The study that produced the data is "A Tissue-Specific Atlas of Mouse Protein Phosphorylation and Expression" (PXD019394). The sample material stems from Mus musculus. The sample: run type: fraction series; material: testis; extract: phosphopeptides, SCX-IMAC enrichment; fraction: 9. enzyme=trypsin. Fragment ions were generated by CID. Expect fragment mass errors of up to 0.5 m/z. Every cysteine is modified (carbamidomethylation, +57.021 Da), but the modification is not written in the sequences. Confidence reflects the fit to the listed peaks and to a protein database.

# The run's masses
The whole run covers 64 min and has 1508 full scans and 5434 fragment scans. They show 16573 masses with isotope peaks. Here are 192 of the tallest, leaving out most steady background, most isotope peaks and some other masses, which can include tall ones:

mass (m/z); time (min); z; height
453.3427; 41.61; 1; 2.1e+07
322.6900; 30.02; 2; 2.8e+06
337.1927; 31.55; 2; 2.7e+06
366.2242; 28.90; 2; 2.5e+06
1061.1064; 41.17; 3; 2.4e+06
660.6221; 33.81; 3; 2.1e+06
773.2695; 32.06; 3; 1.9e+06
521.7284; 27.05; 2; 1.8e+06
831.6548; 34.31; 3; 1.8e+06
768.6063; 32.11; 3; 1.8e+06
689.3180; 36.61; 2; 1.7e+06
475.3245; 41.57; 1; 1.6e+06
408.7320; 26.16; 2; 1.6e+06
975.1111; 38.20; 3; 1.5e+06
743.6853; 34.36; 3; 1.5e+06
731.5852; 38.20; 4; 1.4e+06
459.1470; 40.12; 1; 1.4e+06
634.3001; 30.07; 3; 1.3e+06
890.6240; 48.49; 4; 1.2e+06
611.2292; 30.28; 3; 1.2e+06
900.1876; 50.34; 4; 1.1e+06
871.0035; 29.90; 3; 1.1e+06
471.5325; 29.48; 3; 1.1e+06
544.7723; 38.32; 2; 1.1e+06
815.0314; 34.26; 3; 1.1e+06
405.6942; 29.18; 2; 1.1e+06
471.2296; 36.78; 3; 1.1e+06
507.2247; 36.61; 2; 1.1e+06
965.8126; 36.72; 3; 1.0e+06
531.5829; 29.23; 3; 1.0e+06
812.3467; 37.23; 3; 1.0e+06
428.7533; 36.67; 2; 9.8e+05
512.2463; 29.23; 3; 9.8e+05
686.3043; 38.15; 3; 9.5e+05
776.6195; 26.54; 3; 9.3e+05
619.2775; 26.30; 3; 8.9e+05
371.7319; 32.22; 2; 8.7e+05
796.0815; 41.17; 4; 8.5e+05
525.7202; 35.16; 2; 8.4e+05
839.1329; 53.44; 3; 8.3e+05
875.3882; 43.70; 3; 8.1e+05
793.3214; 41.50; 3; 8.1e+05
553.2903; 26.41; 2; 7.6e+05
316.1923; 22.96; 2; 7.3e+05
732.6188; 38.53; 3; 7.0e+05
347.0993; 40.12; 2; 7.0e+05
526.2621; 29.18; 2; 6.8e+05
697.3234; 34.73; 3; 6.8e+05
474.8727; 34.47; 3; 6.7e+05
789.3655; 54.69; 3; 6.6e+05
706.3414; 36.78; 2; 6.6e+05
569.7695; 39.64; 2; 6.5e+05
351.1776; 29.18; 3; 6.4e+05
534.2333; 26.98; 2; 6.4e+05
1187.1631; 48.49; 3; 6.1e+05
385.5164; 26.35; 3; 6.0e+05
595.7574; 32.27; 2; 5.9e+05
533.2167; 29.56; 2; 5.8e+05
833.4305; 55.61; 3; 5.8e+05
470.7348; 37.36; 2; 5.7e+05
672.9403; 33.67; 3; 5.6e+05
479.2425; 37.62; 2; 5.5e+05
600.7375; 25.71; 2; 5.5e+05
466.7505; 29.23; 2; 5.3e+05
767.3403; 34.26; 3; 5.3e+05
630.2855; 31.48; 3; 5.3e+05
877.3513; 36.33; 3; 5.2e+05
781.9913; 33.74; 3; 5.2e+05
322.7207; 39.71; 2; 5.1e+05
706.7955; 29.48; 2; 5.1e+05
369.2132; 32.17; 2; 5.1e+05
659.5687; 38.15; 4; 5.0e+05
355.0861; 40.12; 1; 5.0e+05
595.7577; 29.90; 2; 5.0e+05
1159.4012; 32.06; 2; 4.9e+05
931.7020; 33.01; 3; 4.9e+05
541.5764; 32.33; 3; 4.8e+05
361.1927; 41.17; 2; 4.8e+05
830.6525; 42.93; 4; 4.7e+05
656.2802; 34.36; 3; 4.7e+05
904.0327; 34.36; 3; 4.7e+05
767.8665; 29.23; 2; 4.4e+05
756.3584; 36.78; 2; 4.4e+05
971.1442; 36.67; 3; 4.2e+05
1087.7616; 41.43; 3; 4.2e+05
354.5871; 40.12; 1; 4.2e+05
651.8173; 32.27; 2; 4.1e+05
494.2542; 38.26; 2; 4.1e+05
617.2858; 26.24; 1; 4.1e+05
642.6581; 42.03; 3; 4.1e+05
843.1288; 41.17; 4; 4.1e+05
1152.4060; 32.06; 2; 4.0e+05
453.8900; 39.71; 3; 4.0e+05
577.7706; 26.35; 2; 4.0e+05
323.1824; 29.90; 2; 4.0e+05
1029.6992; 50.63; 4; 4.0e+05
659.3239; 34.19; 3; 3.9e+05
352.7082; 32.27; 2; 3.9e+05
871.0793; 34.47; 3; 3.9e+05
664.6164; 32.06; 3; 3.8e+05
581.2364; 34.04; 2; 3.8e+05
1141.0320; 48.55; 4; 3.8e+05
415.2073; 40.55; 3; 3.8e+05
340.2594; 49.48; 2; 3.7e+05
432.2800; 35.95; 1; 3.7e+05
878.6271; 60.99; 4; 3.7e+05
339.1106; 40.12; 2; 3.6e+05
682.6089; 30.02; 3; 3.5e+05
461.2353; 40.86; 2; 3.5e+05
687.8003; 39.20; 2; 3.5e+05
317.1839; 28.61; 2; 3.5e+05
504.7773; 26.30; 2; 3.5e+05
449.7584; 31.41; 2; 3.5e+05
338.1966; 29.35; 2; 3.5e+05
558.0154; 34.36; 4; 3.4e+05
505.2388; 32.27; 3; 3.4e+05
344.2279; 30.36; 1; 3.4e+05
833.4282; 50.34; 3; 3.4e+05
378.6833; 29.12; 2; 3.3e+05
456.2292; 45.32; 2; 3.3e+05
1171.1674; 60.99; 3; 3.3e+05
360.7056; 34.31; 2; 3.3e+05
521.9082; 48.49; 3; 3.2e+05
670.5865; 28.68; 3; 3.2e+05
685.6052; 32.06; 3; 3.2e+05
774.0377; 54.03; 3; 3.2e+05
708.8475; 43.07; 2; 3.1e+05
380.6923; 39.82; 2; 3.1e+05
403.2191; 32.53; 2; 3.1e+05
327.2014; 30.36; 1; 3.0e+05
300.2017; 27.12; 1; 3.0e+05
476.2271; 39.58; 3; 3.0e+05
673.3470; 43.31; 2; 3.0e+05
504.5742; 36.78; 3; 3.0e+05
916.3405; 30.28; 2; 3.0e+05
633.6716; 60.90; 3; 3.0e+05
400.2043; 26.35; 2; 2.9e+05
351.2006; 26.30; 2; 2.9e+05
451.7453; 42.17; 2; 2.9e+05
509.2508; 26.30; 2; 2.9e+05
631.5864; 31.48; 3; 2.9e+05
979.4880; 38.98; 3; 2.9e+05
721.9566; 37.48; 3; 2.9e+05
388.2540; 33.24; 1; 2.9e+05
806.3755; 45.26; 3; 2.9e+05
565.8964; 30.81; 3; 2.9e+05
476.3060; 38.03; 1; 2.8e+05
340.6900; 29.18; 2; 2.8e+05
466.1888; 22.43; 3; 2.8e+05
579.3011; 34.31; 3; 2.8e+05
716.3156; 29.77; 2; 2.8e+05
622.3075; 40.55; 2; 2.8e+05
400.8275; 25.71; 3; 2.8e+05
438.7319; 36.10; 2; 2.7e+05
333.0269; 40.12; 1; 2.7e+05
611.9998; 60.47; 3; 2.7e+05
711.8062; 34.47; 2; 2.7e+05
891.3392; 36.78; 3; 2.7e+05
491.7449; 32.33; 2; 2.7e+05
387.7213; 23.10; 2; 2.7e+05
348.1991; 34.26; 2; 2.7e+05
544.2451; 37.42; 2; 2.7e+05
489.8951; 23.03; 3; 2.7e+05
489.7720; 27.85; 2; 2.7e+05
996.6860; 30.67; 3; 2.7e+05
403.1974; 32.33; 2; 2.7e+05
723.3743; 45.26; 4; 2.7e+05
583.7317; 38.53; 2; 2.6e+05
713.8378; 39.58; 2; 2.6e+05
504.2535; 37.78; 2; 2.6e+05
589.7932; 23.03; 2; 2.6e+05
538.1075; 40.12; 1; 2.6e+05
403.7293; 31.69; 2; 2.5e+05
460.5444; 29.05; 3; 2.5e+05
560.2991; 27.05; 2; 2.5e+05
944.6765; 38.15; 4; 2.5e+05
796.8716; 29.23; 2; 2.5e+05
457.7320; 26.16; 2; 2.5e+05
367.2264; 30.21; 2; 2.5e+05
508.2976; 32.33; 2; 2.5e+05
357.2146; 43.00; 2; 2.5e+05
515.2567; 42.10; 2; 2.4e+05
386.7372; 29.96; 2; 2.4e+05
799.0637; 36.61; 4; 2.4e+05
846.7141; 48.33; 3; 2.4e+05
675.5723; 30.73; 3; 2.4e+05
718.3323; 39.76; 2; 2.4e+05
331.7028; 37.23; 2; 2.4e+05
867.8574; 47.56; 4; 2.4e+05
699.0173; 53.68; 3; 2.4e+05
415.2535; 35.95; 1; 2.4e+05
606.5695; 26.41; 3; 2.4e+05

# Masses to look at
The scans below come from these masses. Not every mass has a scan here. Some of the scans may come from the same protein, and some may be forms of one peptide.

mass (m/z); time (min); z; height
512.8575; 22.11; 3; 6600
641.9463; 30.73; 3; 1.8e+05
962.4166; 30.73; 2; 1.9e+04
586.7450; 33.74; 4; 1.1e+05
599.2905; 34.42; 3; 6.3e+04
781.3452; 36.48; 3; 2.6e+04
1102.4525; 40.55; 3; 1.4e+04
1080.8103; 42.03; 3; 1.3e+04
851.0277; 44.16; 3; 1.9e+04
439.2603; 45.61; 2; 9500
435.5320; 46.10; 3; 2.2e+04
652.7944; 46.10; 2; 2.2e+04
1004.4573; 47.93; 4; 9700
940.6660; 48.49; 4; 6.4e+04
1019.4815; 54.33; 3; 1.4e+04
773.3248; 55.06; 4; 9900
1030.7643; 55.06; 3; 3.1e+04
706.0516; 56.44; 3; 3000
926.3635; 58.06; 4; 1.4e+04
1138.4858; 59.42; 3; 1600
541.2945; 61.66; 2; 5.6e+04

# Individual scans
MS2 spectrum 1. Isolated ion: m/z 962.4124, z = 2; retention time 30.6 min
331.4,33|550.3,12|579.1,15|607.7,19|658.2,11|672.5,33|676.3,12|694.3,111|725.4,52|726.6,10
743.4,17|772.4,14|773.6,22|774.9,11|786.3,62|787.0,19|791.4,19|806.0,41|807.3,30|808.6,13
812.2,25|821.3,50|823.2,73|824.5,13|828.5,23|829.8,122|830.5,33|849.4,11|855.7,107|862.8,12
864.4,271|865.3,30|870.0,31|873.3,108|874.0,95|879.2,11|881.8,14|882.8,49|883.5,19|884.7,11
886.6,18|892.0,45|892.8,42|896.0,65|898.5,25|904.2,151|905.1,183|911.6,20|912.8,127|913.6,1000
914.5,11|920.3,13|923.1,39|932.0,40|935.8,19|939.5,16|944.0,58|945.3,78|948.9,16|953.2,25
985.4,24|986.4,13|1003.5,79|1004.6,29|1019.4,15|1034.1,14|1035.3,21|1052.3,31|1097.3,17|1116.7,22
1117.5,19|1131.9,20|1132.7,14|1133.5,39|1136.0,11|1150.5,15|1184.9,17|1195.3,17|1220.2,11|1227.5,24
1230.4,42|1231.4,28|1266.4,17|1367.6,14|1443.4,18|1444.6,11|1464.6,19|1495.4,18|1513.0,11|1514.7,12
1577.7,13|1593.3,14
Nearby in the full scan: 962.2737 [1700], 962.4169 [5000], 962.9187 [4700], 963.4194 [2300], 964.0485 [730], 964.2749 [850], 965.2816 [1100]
Putative IDs:
#1 ANS[Phospho]KSEGS[Phospho]PVLPHEPSK, 90%
#2 ANSKS[Phospho]EGS[Phospho]PVLPHEPSK, 5%
These differ only in where the modification sits.
From: Traf2 and NCK-interacting protein kinase (Tnik, P83510)
Fragment ions, assuming the first:
694.3,y6
786.3,y14^2
807.3,y7
823.2,b8-H3PO4
870.0,y15^2
904.2,b8-NH3
913.6,precursor-H3PO4^2
920.3,b9-H3PO4
985.4,y9-H2O
1003.5,y9
1004.6,y9 13C
1019.4,b10-H3PO4
1227.5,y11
1230.4,b11
1231.4,b11 13C

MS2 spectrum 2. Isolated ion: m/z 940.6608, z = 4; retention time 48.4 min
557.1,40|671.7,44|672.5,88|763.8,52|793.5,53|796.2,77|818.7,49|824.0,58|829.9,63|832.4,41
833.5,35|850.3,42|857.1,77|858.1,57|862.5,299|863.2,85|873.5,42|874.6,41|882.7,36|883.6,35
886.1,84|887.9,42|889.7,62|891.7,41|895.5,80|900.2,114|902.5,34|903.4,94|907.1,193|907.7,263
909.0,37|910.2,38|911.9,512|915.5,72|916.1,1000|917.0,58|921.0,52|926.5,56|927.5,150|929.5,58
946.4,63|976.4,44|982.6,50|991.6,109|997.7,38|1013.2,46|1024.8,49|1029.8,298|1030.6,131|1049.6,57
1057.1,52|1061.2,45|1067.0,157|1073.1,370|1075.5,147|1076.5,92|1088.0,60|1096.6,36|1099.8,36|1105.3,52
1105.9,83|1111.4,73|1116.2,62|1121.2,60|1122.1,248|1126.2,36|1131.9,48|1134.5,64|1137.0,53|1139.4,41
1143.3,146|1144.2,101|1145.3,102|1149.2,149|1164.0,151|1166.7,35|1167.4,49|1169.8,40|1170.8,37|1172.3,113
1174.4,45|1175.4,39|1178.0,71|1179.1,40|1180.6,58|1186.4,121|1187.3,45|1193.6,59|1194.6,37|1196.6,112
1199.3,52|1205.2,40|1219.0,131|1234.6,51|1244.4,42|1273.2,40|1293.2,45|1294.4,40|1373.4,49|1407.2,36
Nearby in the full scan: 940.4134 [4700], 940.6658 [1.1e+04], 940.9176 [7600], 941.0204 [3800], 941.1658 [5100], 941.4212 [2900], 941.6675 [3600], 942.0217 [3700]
Putative IDs:
#1 N[Deamidated]GGS[Phospho]FEDDLSLGAEANHLHEPDAQVENCNNILAK, 80%
#2 NGGS[Phospho]FEDDLSLGAEAN[Deamidated]HLHEPDAQVENCNNILAK, 10%
From: Protein ITPRID2 (Itprid2, Q922B9)
Fragment ions, assuming the first:
672.5,y6
832.4,y7
886.1,b8-NH3
903.4,b8
916.1,precursor-H3PO4^4
991.6,y27^3
1073.1,y29^3
1075.5,y9
1076.5,y9 13C
1122.1,y30^3
1180.6,b23-H3PO4^2
1196.6,y32^3

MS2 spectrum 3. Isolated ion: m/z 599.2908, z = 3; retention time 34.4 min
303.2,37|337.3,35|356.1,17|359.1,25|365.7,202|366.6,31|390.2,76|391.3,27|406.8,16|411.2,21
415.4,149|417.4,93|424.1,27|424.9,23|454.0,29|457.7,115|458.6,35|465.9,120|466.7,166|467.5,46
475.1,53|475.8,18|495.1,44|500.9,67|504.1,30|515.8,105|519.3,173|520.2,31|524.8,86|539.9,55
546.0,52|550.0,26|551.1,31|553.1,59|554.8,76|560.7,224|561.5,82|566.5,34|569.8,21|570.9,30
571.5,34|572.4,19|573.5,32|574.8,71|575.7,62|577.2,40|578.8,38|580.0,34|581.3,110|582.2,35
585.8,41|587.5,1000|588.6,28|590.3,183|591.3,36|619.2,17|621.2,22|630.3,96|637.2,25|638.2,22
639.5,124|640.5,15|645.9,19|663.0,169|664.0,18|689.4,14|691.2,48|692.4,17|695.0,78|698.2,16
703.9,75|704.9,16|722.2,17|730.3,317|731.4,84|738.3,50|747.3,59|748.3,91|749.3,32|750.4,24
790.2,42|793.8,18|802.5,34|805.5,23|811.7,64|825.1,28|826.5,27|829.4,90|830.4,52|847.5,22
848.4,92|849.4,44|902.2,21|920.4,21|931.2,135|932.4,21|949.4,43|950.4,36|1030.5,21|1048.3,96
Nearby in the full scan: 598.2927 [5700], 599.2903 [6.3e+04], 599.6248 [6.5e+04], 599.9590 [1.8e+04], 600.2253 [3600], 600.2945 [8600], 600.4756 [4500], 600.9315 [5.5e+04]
Putative IDs:
#1 KASS[Phospho]PSPLTVGTAESQR, 55%
#2 KASSPS[Phospho]PLTVGTAESQR, 25%
#3 KAS[Phospho]SPSPLTVGTAESQR, 20%
These differ only in where the modification sits.
From: mRNA-decapping enzyme 1A (Dcp1a, Q91YD3)
Fragment ions, assuming the first:
303.2,y2
390.2,y3
391.3,y3 13C
454.0,b4
465.9,y9-H2O^2
515.8,b10-H2O^2
519.3,y4
520.2,y4 13C
524.8,b10^2
554.8,b12-H3PO4^2
590.3,y5
591.3,y5 13C
621.2,b6-NH3
630.3,b13-H2O^2
639.5,b13^2
663.0,y13-H2O^2
730.3,y7-H2O
731.4,y7-H2O 13C
748.3,y7
749.3,y7 13C
829.4,y8-H2O
847.5,y8
848.4,b8
849.4,b8 13C
949.4,b9

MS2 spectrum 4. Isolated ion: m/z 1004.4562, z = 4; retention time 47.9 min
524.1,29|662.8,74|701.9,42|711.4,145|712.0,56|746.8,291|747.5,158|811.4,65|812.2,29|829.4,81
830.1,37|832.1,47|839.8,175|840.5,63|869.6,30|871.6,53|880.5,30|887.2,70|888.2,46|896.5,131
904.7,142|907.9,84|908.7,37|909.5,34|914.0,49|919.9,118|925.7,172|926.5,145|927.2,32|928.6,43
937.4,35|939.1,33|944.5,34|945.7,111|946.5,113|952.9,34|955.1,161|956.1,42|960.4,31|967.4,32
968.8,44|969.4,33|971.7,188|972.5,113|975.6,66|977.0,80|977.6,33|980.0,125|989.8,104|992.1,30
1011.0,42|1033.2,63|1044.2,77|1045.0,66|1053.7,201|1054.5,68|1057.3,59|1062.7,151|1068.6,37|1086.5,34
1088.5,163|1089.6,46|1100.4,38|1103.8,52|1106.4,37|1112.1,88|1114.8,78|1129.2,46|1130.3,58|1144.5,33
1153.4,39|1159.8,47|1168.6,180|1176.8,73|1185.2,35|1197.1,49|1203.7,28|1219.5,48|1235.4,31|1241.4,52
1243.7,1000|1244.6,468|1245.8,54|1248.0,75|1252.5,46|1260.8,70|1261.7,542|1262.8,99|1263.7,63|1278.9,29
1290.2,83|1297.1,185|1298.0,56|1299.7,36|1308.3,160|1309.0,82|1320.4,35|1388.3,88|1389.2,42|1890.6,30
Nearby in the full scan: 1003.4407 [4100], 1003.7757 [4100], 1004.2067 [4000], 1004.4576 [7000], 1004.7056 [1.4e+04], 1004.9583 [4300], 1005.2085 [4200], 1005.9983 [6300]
Putative IDs:
#1 NIMTQQKDS[Phospho]FEMEEVQSTEGEAPHVPATCQLSLAK isolated at M+1, 60%
#2 NIMT[Phospho]QQKDSFEMEEVQSTEGEAPHVPATCQLSLAK isolated at M+1, 40%
These differ only in where the modification sits.
From: Protein ITPRID2 (Itprid2, Q922B9)
Fragment ions, assuming the first:
711.4,y13^2
839.8,y16^2
896.5,b14^2
904.7,y17^2
955.1,y18^2
980.0,precursor-H3PO4^4
1053.7,b17^2 or y20-H2O^2
1062.7,y20^2
1088.5,y10
1089.6,y10 13C
1112.1,y21^2
1168.6,b19^2
1176.8,y22^2
1197.1,b20^2
1248.0,b22-H3PO4^2
1261.7,b21^2
1290.2,b34^3

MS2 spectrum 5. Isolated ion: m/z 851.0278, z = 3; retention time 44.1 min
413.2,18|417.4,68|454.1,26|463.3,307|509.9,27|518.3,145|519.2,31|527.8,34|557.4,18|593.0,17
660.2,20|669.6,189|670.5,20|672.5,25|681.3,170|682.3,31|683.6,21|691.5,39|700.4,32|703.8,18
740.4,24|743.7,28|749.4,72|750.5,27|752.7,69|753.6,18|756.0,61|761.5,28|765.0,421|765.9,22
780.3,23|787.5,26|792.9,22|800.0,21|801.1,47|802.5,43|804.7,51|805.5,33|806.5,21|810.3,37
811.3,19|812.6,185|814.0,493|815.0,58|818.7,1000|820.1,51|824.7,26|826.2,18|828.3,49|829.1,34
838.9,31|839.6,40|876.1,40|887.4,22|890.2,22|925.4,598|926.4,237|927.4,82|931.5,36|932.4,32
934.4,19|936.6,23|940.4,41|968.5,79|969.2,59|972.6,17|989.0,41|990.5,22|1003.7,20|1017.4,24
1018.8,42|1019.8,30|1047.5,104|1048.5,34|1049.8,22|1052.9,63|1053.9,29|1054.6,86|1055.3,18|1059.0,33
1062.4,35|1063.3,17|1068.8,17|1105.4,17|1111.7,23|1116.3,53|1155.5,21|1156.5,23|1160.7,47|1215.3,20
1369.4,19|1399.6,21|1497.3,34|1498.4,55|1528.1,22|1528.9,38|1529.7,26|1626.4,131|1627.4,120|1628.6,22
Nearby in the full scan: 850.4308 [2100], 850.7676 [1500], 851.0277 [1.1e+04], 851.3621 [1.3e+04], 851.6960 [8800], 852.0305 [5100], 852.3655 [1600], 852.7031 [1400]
Putative IDs:
#1 LKSVEDEMDS[Phospho]PGEEPFYTGQGR, 99%
From: Nuclear factor 1 A-type (Nfia, Q02780)
Fragment ions:
417.4,y4
463.3,y8^2
518.3,y5
519.2,y5 13C
557.4,b5
669.6,y12^2
681.3,y6
682.3,y6 13C
700.4,b13-H3PO4^2
749.4,b13^2
761.5,y14-H3PO4^2
765.0,b14-H3PO4^2
814.0,b14^2
818.7,precursor-H3PO4^3
828.3,y7
876.1,y15^2
925.4,y8
926.4,y8 13C
940.4,y16^2
968.5,b17-H3PO4^2
1017.4,b17^2
1047.5,b9
1048.5,b9 13C
1054.6,y9
1062.4,y18^2
1155.5,y20^2
1399.6,b13-H3PO4
1626.4,b14
1627.4,b14 13C

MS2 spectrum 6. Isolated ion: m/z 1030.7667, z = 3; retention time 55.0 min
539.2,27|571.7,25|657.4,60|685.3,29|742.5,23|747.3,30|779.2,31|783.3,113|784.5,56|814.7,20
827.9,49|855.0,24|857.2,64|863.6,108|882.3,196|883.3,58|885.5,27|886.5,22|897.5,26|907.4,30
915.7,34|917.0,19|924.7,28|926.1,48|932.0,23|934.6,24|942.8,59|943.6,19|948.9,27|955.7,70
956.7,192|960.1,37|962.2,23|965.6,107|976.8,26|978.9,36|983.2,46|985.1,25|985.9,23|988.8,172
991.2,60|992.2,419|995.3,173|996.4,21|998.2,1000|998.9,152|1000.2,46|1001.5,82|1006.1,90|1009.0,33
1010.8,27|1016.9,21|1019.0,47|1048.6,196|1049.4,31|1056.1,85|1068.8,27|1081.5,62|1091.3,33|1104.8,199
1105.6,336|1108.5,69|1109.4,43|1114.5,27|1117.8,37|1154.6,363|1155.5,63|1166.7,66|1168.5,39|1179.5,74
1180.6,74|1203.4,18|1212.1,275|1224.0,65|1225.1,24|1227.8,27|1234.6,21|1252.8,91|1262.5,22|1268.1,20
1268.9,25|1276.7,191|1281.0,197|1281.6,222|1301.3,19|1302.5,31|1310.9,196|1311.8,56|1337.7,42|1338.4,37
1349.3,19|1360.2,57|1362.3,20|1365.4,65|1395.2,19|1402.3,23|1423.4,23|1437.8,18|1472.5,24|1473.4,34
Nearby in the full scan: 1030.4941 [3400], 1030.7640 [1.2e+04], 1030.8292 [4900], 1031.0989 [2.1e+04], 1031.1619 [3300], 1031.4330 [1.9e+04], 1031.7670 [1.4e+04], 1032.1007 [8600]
Putative IDs:
#1 VCGHCQDS[Phospho]PFKEEAWALLVDES[Phospho]PQK, 99%
From: Uncharacterized protein C3orf62 homolog (Q9D9C7)
Fragment ions:
539.2,y4
685.3,y6-H3PO4
783.3,y6
857.2,b7
863.6,b14^2
882.3,y7
883.3,y7 13C
897.5,y8-H3PO4
956.7,b15^2
992.2,b16^2
995.3,y8
996.4,y8 13C
998.2,precursor-H3PO4^3
1048.6,b17^2
1056.1,b18-H3PO4^2
1081.5,y10-H3PO4
1104.8,b18^2
1154.6,b19^2
1179.5,y10
1212.1,b20^2
1227.8,b21-H3PO4^2
1276.7,b21^2
1310.9,b22-H3PO4^2 or y21-NH3^2

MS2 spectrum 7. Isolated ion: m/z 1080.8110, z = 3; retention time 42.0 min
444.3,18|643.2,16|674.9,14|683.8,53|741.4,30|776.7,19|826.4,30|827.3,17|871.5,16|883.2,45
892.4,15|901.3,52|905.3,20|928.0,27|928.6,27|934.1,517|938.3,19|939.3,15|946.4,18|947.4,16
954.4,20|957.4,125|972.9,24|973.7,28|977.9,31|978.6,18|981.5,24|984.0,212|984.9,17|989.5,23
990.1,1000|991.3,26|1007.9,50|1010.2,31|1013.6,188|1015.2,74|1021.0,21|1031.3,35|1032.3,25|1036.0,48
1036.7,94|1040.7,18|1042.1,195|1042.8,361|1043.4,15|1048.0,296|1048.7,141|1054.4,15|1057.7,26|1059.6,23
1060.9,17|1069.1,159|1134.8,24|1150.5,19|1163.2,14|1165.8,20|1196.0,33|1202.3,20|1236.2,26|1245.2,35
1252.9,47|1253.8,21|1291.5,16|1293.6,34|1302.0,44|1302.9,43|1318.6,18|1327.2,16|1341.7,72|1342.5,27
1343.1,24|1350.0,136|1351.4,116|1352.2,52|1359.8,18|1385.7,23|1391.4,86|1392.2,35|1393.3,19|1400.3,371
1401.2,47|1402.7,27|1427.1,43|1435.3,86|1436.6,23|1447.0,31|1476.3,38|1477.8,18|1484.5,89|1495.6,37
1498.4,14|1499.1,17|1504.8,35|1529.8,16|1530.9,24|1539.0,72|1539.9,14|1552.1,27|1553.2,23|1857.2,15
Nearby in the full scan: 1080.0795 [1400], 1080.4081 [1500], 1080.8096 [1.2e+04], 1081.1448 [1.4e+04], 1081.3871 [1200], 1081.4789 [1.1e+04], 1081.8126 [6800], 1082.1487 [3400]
Putative IDs:
#1 DSAPAPVNSEEHEILVADTCDQNHS[Phospho]PLSK, 85%
#2 DSAPAPVNSEEHEILVADT[Phospho]CDQNHSPLSK, 10%
These differ only in where the modification sits.
From: DNA endonuclease RBBP8 (Rbbp8, Q80YR6)
Fragment ions, assuming the first:
683.8,y11^2
741.4,y12^2
826.4,y14^2
883.2,y15^2
934.1,y24^3
957.4,y26-H3PO4^3 or y25^3
984.0,y26-H2O^3
990.1,y26^3
1013.6,y27^3
1036.7,y28-H2O^3
1042.8,y28^3
1048.0,precursor-H3PO4^3
1196.0,y21-H3PO4^2
1245.2,y21^2
1302.0,y22^2
1350.0,b25-H3PO4^2
1351.4,y24-H3PO4^2 or y23^2
1391.4,y24-H2O^2
1400.3,y24^2
1435.3,y26-H3PO4^2
1484.5,y26^2

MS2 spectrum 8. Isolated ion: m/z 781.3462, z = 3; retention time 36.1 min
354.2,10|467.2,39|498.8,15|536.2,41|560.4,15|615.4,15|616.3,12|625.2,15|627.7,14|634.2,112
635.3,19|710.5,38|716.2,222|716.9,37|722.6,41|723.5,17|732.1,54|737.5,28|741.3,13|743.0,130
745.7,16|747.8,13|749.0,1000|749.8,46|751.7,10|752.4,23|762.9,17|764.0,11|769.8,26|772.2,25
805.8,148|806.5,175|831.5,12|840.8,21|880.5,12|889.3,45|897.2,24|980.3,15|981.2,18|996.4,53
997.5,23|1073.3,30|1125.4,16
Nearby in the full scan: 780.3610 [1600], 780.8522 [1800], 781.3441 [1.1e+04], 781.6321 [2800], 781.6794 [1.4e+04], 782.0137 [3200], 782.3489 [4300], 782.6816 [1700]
Putative IDs:
#1 RQS[Phospho]IS[Phospho]PPYKEPSAYQSSTR, 99%
From: Cyclin-dependent kinase 12 (Cdk12, Q14AX6)
Fragment ions:
634.2,b5-H3PO4
635.3,b5-H3PO4 13C
722.6,b11^2
732.1,b5
749.0,precursor-H3PO4^3
752.4,b13-H3PO4^2
805.8,y14^2
840.8,y15-H3PO4^2
889.3,y15^2
897.2,y16-H3PO4^2
996.4,y9
997.5,y9 13C

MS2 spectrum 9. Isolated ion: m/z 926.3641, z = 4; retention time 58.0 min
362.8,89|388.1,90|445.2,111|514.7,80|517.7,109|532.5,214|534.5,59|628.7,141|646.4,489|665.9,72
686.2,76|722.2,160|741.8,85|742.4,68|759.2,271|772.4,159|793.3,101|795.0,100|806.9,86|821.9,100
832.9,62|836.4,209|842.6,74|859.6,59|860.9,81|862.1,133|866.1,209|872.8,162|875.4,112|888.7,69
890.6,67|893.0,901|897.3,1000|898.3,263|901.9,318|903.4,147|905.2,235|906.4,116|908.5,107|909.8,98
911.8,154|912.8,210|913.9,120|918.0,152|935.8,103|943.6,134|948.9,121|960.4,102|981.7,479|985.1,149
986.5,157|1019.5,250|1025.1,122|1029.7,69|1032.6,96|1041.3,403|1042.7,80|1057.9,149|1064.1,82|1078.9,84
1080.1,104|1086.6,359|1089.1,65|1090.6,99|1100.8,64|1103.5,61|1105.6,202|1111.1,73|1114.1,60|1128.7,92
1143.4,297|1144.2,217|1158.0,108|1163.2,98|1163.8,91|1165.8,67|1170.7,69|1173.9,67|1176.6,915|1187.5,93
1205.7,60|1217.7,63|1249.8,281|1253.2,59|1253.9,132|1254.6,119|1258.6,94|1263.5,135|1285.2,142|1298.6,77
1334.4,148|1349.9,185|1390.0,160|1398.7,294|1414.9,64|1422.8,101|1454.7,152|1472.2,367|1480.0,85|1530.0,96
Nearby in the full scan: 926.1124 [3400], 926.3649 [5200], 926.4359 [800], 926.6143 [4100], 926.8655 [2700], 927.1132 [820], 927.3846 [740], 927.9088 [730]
Putative IDs:
#1 VREDDEDS[Phospho]DDDGS[Phospho]DEEIDESLAAQFLNSGNVR isolated at M+1, 98%
From: E3 ubiquitin-protein ligase TRIP12 (Trip12, G5E870)
Fragment ions:
445.2,y4
628.7,b10^2
646.4,y6
665.9,b12-H3PO4^2
686.2,b11^2
742.4,y7-NH3
806.9,b14-H3PO4^2
901.9,precursor-H3PO4^4
935.8,b16-H3PO4^2
985.1,b16^2
1041.3,b17^2
1105.6,y10
1158.0,b20-H3PO4^2
1163.8,b19^2
1176.6,y11
1254.6,b21-H2O^2
1263.5,b21^2
1334.4,b23^2
1398.7,b24^2
1472.2,b25^2

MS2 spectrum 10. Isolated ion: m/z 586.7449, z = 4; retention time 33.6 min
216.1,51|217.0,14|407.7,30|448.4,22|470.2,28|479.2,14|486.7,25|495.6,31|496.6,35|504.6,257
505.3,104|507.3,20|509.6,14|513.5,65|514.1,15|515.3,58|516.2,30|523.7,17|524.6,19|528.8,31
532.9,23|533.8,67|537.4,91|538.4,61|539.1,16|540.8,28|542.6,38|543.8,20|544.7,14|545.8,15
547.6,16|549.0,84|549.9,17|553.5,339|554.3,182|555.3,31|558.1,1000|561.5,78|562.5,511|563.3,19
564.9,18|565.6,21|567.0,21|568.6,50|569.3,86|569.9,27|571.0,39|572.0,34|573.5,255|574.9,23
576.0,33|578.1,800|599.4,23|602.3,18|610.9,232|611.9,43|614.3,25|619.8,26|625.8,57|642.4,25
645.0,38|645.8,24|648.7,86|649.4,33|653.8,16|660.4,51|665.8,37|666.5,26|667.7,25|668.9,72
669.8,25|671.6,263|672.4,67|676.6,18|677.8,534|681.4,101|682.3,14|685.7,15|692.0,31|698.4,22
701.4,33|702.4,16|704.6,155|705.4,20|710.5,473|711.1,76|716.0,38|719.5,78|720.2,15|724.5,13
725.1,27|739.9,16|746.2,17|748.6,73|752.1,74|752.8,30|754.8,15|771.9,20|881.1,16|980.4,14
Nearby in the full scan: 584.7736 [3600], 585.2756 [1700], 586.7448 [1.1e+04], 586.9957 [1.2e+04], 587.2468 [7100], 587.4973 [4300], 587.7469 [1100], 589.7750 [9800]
Putative IDs:
#1 TNS[Phospho]SDSERS[Phospho]PDLGHSTQIPR, 40%
#2 TNSS[Phospho]DSERS[Phospho]PDLGHSTQIPR, 20%
#3 TNS[Phospho]S[Phospho]DSERSPDLGHSTQIPR, 10%
#4 TNSSDS[Phospho]ERS[Phospho]PDLGHSTQIPR, 10%
These differ only in where the modification sits.
From: Phosphofurin acidic cluster sorting protein 1 (Pacs1, Q8K212), if the peptide is right
Fragment ions, assuming the first:
216.1,b2
470.2,b4
549.0,b14^3
553.5,y10-H2O^2
610.9,y11^2
614.3,y5
677.8,y18-H3PO4^3
701.4,y6
702.4,y6 13C
704.6,y18-H2O^3 or b13-H3PO4^2
710.5,y18^3

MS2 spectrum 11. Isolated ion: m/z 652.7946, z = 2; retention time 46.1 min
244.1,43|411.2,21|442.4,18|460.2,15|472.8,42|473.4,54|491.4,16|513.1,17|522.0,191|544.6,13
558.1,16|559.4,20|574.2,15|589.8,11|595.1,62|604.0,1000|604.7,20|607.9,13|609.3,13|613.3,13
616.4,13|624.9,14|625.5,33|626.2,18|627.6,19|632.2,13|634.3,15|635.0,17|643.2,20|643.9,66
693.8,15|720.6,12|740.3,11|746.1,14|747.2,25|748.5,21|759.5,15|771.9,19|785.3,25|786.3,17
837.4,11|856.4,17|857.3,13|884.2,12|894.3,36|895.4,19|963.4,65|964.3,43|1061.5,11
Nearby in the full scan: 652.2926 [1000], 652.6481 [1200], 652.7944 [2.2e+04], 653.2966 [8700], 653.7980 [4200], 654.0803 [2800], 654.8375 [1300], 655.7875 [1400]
Putative IDs:
#1 FDWAARFS[Phospho]PK, 99%
From: E3 ubiquitin-protein ligase TRIP12 (Trip12, G5E870)
Fragment ions:
244.1,y2
411.2,y3
460.2,y4-H3PO4
472.8,y8-H3PO4^2
522.0,y8^2
604.0,precursor-H3PO4^2
616.4,y5-H3PO4
643.9,precursor-H2O^2
747.2,b6
785.3,y6
894.3,b7
895.4,b7 13C
963.4,b8-H3PO4
964.3,b8-H3PO4 13C

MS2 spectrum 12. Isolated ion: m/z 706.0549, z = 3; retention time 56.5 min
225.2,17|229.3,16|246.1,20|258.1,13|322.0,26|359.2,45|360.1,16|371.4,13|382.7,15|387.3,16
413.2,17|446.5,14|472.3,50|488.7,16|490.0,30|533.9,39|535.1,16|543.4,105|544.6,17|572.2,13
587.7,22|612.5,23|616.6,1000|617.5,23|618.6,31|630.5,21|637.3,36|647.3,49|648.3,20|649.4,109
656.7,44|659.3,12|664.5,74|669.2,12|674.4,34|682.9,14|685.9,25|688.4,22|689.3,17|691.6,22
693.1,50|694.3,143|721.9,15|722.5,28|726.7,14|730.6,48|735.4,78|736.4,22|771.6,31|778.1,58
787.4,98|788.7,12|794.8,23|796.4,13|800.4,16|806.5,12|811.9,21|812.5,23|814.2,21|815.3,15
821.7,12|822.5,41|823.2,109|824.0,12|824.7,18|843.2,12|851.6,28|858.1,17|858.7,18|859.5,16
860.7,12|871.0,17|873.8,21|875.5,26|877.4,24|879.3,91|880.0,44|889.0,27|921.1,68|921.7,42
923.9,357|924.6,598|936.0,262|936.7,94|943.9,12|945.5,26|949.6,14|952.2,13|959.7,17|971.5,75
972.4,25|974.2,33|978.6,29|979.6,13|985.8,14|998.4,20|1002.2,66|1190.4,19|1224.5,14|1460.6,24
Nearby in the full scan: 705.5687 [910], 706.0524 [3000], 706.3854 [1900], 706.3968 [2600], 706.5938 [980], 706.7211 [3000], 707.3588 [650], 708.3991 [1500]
Putative IDs:
#1 [Gln->pyro-Glu]-QPEPVIPVKDATSDLAIIAR, 90%
From: Pre-mRNA-splicing factor ATP-dependent RNA helicase PRP16 (Dhx38, Q80X98)
Fragment ions:
246.1,y2
359.2,y3
472.3,y4
543.4,y5
544.6,y5 13C
637.3,y12^2
647.3,b6
648.3,b6 13C
735.4,y14^2
771.6,y7
787.4,b15^2
823.2,b16^2
879.3,b17^2
936.0,b18^2
1460.6,b14

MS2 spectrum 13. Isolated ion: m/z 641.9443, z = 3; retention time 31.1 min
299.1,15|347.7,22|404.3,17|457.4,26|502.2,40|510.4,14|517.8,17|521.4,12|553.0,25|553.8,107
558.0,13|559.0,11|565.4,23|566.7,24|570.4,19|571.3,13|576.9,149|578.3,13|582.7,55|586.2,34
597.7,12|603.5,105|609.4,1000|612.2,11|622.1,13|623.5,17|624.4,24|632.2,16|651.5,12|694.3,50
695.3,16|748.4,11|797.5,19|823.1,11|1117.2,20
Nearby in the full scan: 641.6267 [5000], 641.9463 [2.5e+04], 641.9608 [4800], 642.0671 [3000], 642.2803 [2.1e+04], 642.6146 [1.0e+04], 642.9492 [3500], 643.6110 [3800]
Putative IDs:
#1 ANS[Phospho]KSEGS[Phospho]PVLPHEPSK, 55%
#2 ANSKS[Phospho]EGS[Phospho]PVLPHEPSK, 30%
These differ only in where the modification sits.
From: Traf2 and NCK-interacting protein kinase (Tnik, P83510)
Fragment ions, assuming the first:
347.7,y6^2
502.2,y9^2
565.4,y11-H3PO4^2
566.7,b11-H3PO4^2
576.9,y10-H2O^2
586.2,y10^2
609.4,precursor-H3PO4^3
694.3,y6
695.3,y6 13C

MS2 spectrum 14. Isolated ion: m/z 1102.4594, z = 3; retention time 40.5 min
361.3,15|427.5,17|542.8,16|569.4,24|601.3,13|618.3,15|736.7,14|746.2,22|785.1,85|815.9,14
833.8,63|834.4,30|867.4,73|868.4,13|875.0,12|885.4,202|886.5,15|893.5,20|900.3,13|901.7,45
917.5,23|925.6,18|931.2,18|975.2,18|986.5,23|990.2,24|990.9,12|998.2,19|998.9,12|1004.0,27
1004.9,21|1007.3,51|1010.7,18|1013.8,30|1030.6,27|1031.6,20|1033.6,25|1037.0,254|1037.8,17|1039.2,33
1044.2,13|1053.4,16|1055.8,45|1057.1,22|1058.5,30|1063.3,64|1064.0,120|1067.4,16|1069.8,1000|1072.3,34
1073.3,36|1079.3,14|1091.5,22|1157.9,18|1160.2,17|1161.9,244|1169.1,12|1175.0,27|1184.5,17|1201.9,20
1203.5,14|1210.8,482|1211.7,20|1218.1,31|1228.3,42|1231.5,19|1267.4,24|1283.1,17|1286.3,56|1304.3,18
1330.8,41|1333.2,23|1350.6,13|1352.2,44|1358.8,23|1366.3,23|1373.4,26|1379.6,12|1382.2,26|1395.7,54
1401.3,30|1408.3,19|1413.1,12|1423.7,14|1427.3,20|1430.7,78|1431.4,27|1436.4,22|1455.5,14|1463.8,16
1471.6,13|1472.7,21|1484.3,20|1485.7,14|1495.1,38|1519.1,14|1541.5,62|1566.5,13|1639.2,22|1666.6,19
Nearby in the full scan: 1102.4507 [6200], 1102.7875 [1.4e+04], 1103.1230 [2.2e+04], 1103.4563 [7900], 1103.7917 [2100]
Putative IDs:
#1 NTTKPETIPDMEDS[Phospho]PPVSDS[Phospho]EEQQESVR, 45%
#2 NTTKPETIPDMEDS[Phospho]PPVS[Phospho]DSEEQQESVR, 40%
These differ only in where the modification sits.
From: Death-inducer obliterator 1 (Dido1, Q8C9B9)
Fragment ions, assuming the first:
746.2,y6
785.1,y14-H3PO4^2 or y13^2
833.8,y14^2
867.4,b8-H2O
885.4,b8
886.5,b8 13C
1039.2,y17^2
1055.8,y18-H3PO4^2
1069.8,precursor-H3PO4^3
1073.3,y9-H3PO4
1161.9,y20-H3PO4^2
1210.8,y20^2
1228.3,b11
1267.4,y21^2
1286.3,y10
1373.4,y11
1495.1,y25^2
1541.5,b14-H3PO4

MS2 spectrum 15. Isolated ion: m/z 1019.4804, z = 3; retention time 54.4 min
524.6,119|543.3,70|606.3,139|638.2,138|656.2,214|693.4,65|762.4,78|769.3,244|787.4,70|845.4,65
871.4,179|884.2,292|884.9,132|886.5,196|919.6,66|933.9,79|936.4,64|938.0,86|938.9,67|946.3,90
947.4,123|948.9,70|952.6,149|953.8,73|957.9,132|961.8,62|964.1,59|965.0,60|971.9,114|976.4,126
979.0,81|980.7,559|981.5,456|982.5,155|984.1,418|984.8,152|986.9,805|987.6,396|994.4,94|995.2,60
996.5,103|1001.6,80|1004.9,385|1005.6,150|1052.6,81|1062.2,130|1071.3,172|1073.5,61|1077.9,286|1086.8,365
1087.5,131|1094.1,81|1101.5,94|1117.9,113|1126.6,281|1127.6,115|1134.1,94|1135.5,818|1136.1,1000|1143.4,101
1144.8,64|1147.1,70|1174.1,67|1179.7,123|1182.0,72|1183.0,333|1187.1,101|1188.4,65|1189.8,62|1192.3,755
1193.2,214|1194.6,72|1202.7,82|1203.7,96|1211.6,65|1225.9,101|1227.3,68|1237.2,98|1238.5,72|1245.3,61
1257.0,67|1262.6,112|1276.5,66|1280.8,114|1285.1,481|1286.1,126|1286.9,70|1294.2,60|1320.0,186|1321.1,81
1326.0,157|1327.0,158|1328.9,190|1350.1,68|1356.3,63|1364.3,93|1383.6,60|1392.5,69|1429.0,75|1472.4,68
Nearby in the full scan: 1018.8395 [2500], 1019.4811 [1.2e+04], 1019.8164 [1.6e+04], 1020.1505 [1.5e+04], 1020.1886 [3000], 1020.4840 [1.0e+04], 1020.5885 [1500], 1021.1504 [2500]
Putative IDs:
#1 ISEASWLPEEHY[Phospho]SSSPEKILSPFSQK, 50%
#2 ISEASWLPEEHYSSSPEKILS[Phospho]PFSQK, 20%
#3 ISEASWLPEEHYSSS[Phospho]PEKILSPFSQK, 15%
These differ only in where the modification sits.
From: DmX-like protein 1 (Dmxl1, Q6PNC0)
Fragment ions, assuming the first:
606.3,y5
693.4,y6
769.3,b7-H2O
787.4,b7
919.6,y8
957.9,y16^2
1086.8,y18^2
1135.5,y19^2
1183.0,b20^2
1192.3,y20^2
1285.1,y21^2
1328.9,y22^2
1364.3,y23^2
1472.4,y25^2

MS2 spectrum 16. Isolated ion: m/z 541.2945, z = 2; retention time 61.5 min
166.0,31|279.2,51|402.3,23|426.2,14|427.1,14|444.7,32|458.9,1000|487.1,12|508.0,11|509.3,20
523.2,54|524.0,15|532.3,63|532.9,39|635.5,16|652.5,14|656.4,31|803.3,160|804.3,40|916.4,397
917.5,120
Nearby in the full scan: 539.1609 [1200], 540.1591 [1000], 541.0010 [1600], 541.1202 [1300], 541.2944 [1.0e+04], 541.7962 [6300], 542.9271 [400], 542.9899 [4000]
Putative IDs:
#1 NPPLPHFIF, 65%
From: NACHT (Nlrp2, Q4PLS0), if the peptide is right
Fragment ions:
166.0,y1
279.2,y2
402.3,b7^2
426.2,y3
458.9,b8^2
532.3,precursor-H2O^2
656.4,b6
803.3,b7
804.3,b7 13C
916.4,b8
917.5,b8 13C

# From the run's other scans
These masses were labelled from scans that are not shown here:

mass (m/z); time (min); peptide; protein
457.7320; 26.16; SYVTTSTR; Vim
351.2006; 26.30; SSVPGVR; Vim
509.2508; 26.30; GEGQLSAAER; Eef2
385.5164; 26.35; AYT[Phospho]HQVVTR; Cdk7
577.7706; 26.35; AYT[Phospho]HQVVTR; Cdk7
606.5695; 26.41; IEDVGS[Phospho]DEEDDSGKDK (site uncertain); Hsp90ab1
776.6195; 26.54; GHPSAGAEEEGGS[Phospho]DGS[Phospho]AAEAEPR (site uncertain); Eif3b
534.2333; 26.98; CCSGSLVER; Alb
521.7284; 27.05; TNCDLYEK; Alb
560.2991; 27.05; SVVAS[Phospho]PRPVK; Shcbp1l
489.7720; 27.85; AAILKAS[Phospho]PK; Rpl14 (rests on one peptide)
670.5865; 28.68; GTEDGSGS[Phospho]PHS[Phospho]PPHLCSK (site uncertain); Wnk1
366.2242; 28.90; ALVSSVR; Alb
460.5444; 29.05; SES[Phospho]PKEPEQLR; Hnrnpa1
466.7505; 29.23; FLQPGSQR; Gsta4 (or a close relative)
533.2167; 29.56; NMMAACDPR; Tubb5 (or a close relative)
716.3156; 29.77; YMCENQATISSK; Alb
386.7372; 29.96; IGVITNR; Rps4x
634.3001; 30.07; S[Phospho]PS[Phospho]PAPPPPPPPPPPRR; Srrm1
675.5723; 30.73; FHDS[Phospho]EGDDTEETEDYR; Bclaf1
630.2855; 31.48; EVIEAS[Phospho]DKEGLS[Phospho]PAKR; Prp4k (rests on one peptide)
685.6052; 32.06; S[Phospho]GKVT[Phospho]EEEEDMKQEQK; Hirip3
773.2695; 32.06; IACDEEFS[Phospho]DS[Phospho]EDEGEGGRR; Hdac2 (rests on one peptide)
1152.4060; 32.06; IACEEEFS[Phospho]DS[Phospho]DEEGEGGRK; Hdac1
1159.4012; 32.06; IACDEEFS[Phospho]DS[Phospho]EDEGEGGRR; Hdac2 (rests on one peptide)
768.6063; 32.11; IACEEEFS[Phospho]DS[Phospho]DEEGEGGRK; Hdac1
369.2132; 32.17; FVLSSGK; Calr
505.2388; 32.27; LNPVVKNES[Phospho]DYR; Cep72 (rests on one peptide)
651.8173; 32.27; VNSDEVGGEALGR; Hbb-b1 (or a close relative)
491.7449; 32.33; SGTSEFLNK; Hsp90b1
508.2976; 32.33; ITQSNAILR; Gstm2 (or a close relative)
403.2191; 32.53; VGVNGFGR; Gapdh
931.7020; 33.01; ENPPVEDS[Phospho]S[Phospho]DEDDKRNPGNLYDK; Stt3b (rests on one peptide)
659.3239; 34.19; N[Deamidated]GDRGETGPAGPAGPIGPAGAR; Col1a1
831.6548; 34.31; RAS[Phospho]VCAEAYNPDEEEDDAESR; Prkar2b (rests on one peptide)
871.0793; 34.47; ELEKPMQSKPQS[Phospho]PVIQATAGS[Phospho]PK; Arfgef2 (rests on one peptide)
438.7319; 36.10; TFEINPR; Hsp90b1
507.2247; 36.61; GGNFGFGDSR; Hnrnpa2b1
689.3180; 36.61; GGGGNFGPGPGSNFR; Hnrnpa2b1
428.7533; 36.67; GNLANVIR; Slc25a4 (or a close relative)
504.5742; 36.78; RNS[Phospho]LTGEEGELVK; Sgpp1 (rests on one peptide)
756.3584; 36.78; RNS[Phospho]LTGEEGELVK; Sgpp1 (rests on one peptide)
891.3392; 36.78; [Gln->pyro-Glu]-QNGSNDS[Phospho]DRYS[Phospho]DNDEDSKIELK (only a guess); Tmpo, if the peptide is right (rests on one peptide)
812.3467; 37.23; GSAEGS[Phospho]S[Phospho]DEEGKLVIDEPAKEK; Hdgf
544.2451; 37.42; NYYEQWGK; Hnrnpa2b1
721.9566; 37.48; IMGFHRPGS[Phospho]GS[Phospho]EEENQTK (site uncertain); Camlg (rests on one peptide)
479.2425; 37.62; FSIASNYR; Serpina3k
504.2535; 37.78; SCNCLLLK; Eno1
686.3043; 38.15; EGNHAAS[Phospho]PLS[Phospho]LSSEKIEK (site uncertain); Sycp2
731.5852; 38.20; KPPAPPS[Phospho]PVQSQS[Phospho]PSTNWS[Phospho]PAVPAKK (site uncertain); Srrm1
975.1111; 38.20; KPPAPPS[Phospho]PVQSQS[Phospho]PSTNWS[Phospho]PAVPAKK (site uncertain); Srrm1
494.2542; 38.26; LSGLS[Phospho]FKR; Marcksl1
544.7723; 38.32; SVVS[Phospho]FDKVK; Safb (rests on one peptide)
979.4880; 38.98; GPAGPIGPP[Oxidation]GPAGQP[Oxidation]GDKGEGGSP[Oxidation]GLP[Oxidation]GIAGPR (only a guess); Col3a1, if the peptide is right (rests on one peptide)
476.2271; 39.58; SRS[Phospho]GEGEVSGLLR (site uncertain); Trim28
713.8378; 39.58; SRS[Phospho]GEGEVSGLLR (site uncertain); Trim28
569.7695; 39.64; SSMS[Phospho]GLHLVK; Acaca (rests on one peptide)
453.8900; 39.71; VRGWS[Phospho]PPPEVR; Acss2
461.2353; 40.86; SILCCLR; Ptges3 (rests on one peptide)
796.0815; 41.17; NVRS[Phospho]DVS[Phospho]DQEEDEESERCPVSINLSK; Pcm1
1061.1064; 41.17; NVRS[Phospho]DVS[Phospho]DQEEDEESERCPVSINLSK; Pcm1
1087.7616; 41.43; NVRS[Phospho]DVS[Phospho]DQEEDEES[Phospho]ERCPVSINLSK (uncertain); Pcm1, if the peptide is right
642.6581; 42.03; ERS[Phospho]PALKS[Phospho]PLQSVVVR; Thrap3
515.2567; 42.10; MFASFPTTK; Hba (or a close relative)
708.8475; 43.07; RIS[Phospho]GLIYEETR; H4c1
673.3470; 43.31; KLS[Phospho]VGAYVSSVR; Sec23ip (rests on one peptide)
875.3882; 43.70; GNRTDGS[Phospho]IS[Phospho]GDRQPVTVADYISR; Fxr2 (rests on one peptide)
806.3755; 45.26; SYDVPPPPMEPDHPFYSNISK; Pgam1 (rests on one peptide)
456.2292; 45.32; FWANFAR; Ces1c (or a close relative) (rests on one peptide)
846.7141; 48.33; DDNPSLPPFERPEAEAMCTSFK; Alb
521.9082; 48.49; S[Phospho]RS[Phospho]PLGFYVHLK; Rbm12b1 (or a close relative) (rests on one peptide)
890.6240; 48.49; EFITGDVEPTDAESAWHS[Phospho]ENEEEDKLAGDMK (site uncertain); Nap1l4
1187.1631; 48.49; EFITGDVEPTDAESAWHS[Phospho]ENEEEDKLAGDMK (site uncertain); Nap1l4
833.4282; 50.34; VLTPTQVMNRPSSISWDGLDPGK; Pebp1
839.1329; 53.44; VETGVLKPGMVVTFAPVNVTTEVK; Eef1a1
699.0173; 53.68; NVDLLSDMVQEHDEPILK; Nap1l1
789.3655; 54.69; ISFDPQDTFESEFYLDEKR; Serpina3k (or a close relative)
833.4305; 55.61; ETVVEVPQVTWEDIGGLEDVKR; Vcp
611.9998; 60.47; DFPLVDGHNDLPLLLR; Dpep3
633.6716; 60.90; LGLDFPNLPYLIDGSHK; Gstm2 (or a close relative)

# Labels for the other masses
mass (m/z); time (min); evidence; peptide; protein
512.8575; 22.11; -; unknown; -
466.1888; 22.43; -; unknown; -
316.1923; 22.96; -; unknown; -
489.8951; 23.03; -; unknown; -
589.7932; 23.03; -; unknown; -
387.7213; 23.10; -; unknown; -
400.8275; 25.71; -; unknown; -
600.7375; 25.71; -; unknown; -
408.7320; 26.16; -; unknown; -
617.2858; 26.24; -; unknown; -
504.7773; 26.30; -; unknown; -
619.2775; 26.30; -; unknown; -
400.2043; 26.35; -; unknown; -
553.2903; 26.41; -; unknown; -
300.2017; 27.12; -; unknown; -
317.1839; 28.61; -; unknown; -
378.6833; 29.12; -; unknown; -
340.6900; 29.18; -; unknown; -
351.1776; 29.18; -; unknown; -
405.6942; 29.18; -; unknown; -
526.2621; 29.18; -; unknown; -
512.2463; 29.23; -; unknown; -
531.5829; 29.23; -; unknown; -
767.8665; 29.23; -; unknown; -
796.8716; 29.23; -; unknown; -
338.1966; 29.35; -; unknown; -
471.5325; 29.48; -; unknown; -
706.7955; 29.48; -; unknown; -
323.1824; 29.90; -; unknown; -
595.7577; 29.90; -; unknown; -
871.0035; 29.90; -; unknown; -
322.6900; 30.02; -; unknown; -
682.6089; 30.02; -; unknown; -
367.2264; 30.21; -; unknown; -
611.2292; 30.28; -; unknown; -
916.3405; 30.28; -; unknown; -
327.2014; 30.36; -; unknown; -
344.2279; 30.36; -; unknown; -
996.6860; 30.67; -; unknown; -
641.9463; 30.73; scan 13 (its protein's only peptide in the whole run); ANS[Phospho]KSEGS[Phospho]PVLPHEPSK (site uncertain); Tnik (rests on one peptide)
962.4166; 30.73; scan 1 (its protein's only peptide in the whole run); ANS[Phospho]KSEGS[Phospho]PVLPHEPSK (site uncertain); Tnik (rests on one peptide)
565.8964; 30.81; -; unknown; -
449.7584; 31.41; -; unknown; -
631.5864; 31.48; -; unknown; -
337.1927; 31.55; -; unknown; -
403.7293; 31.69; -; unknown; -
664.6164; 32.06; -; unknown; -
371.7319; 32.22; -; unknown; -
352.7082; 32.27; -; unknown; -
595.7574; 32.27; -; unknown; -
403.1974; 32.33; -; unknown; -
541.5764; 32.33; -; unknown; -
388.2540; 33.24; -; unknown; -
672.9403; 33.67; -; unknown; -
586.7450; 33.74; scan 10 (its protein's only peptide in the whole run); TNS[Phospho]SDSERS[Phospho]PDLGHSTQIPR (only a guess); Pacs1, if the peptide is right (rests on one peptide)
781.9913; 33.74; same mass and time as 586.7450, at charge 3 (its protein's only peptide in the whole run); TNS[Phospho]SDSERS[Phospho]PDLGHSTQIPR (only a guess); Pacs1, if the peptide is right (rests on one peptide)
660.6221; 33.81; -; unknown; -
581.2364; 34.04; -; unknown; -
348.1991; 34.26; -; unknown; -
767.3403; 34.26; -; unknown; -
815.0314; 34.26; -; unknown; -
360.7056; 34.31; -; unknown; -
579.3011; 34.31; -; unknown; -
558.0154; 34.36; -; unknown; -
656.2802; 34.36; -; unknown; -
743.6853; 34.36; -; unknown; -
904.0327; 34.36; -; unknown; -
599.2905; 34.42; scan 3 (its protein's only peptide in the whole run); KASS[Phospho]PSPLTVGTAESQR (site uncertain); Dcp1a (rests on one peptide)
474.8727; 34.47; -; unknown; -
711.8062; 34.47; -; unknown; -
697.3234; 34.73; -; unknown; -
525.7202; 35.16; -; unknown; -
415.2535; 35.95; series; probably an ethoxylated polymer, in a series with steps of C2H4O; -
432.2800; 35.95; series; probably an ethoxylated polymer, in a series with steps of C2H4O; -
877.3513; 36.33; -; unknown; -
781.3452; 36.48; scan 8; RQS[Phospho]IS[Phospho]PPYKEPSAYQSSTR; Cdk12
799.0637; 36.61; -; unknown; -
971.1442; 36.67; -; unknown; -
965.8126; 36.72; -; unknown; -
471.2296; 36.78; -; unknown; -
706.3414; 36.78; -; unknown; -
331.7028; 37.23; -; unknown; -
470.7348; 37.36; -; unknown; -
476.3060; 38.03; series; probably an ethoxylated polymer, in a series with steps of C2H4O; -
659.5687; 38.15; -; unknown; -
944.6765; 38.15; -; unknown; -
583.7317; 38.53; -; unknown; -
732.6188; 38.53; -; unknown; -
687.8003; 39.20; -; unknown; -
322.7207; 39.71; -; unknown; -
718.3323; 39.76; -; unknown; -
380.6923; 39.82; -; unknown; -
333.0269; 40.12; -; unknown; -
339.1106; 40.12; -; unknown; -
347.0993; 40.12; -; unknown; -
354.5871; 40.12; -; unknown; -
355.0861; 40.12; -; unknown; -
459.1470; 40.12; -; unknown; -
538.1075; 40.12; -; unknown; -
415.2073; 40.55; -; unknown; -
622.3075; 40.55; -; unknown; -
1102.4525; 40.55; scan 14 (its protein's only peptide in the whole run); NTTKPETIPDMEDS[Phospho]PPVSDS[Phospho]EEQQESVR (site uncertain); Dido1 (rests on one peptide)
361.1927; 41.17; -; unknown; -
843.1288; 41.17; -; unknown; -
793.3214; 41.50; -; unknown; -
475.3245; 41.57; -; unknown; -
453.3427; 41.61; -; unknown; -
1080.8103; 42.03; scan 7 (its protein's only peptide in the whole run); DSAPAPVNSEEHEILVADTCDQNHS[Phospho]PLSK (site uncertain); Rbbp8 (rests on one peptide)
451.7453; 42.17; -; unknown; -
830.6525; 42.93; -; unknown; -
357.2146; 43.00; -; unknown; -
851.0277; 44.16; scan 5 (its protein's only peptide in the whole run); LKSVEDEMDS[Phospho]PGEEPFYTGQGR; Nfia (rests on one peptide)
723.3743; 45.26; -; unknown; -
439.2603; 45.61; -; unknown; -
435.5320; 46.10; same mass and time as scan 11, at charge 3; FDWAARFS[Phospho]PK; Trip12
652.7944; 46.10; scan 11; FDWAARFS[Phospho]PK; Trip12
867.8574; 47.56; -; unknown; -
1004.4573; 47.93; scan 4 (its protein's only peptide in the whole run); NIMTQQKDS[Phospho]FEMEEVQSTEGEAPHVPATCQLSLAK isolated at M+1 (site uncertain); Itprid2 (rests on one peptide)
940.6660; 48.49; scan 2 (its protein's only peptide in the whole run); N[Deamidated]GGS[Phospho]FEDDLSLGAEANHLHEPDAQVENCNNILAK (uncertain); Itprid2 (rests on one peptide)
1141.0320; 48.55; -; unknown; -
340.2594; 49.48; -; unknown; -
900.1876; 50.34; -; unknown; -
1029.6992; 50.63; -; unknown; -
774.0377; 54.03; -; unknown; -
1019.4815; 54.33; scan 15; ISEASWLPEEHY[Phospho]SSSPEKILSPFSQK (site uncertain); Dmxl1
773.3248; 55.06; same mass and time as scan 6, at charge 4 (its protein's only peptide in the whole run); VCGHCQDS[Phospho]PFKEEAWALLVDES[Phospho]PQK; Uncharacterized protein C3orf62 homolog (Q9D9C7) (rests on one peptide)
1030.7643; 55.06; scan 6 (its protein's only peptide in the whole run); VCGHCQDS[Phospho]PFKEEAWALLVDES[Phospho]PQK; Uncharacterized protein C3orf62 homolog (Q9D9C7) (rests on one peptide)
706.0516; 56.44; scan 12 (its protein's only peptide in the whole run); [Gln->pyro-Glu]-QPEPVIPVKDATSDLAIIAR; Dhx38 (rests on one peptide)
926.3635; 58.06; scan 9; VREDDEDS[Phospho]DDDGS[Phospho]DEEIDESLAAQFLNSGNVR isolated at M+1; Trip12
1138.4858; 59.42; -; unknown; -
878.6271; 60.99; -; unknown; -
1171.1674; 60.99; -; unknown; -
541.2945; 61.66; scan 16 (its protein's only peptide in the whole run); NPPLPHFIF (uncertain); Nlrp2, if the peptide is right (rests on one peptide)

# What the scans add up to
- Scans 2 and 4: 2 peptides of Protein ITPRID2 (Itprid2, Q922B9). These scans cover residues 106-139 and 457-491 of its 1252 residues.
- Scans 9 and 11: 2 peptides of E3 ubiquitin-protein ligase TRIP12 (Trip12, G5E870). These scans cover residues 260-269 and 1343-1374 of its 2025 residues.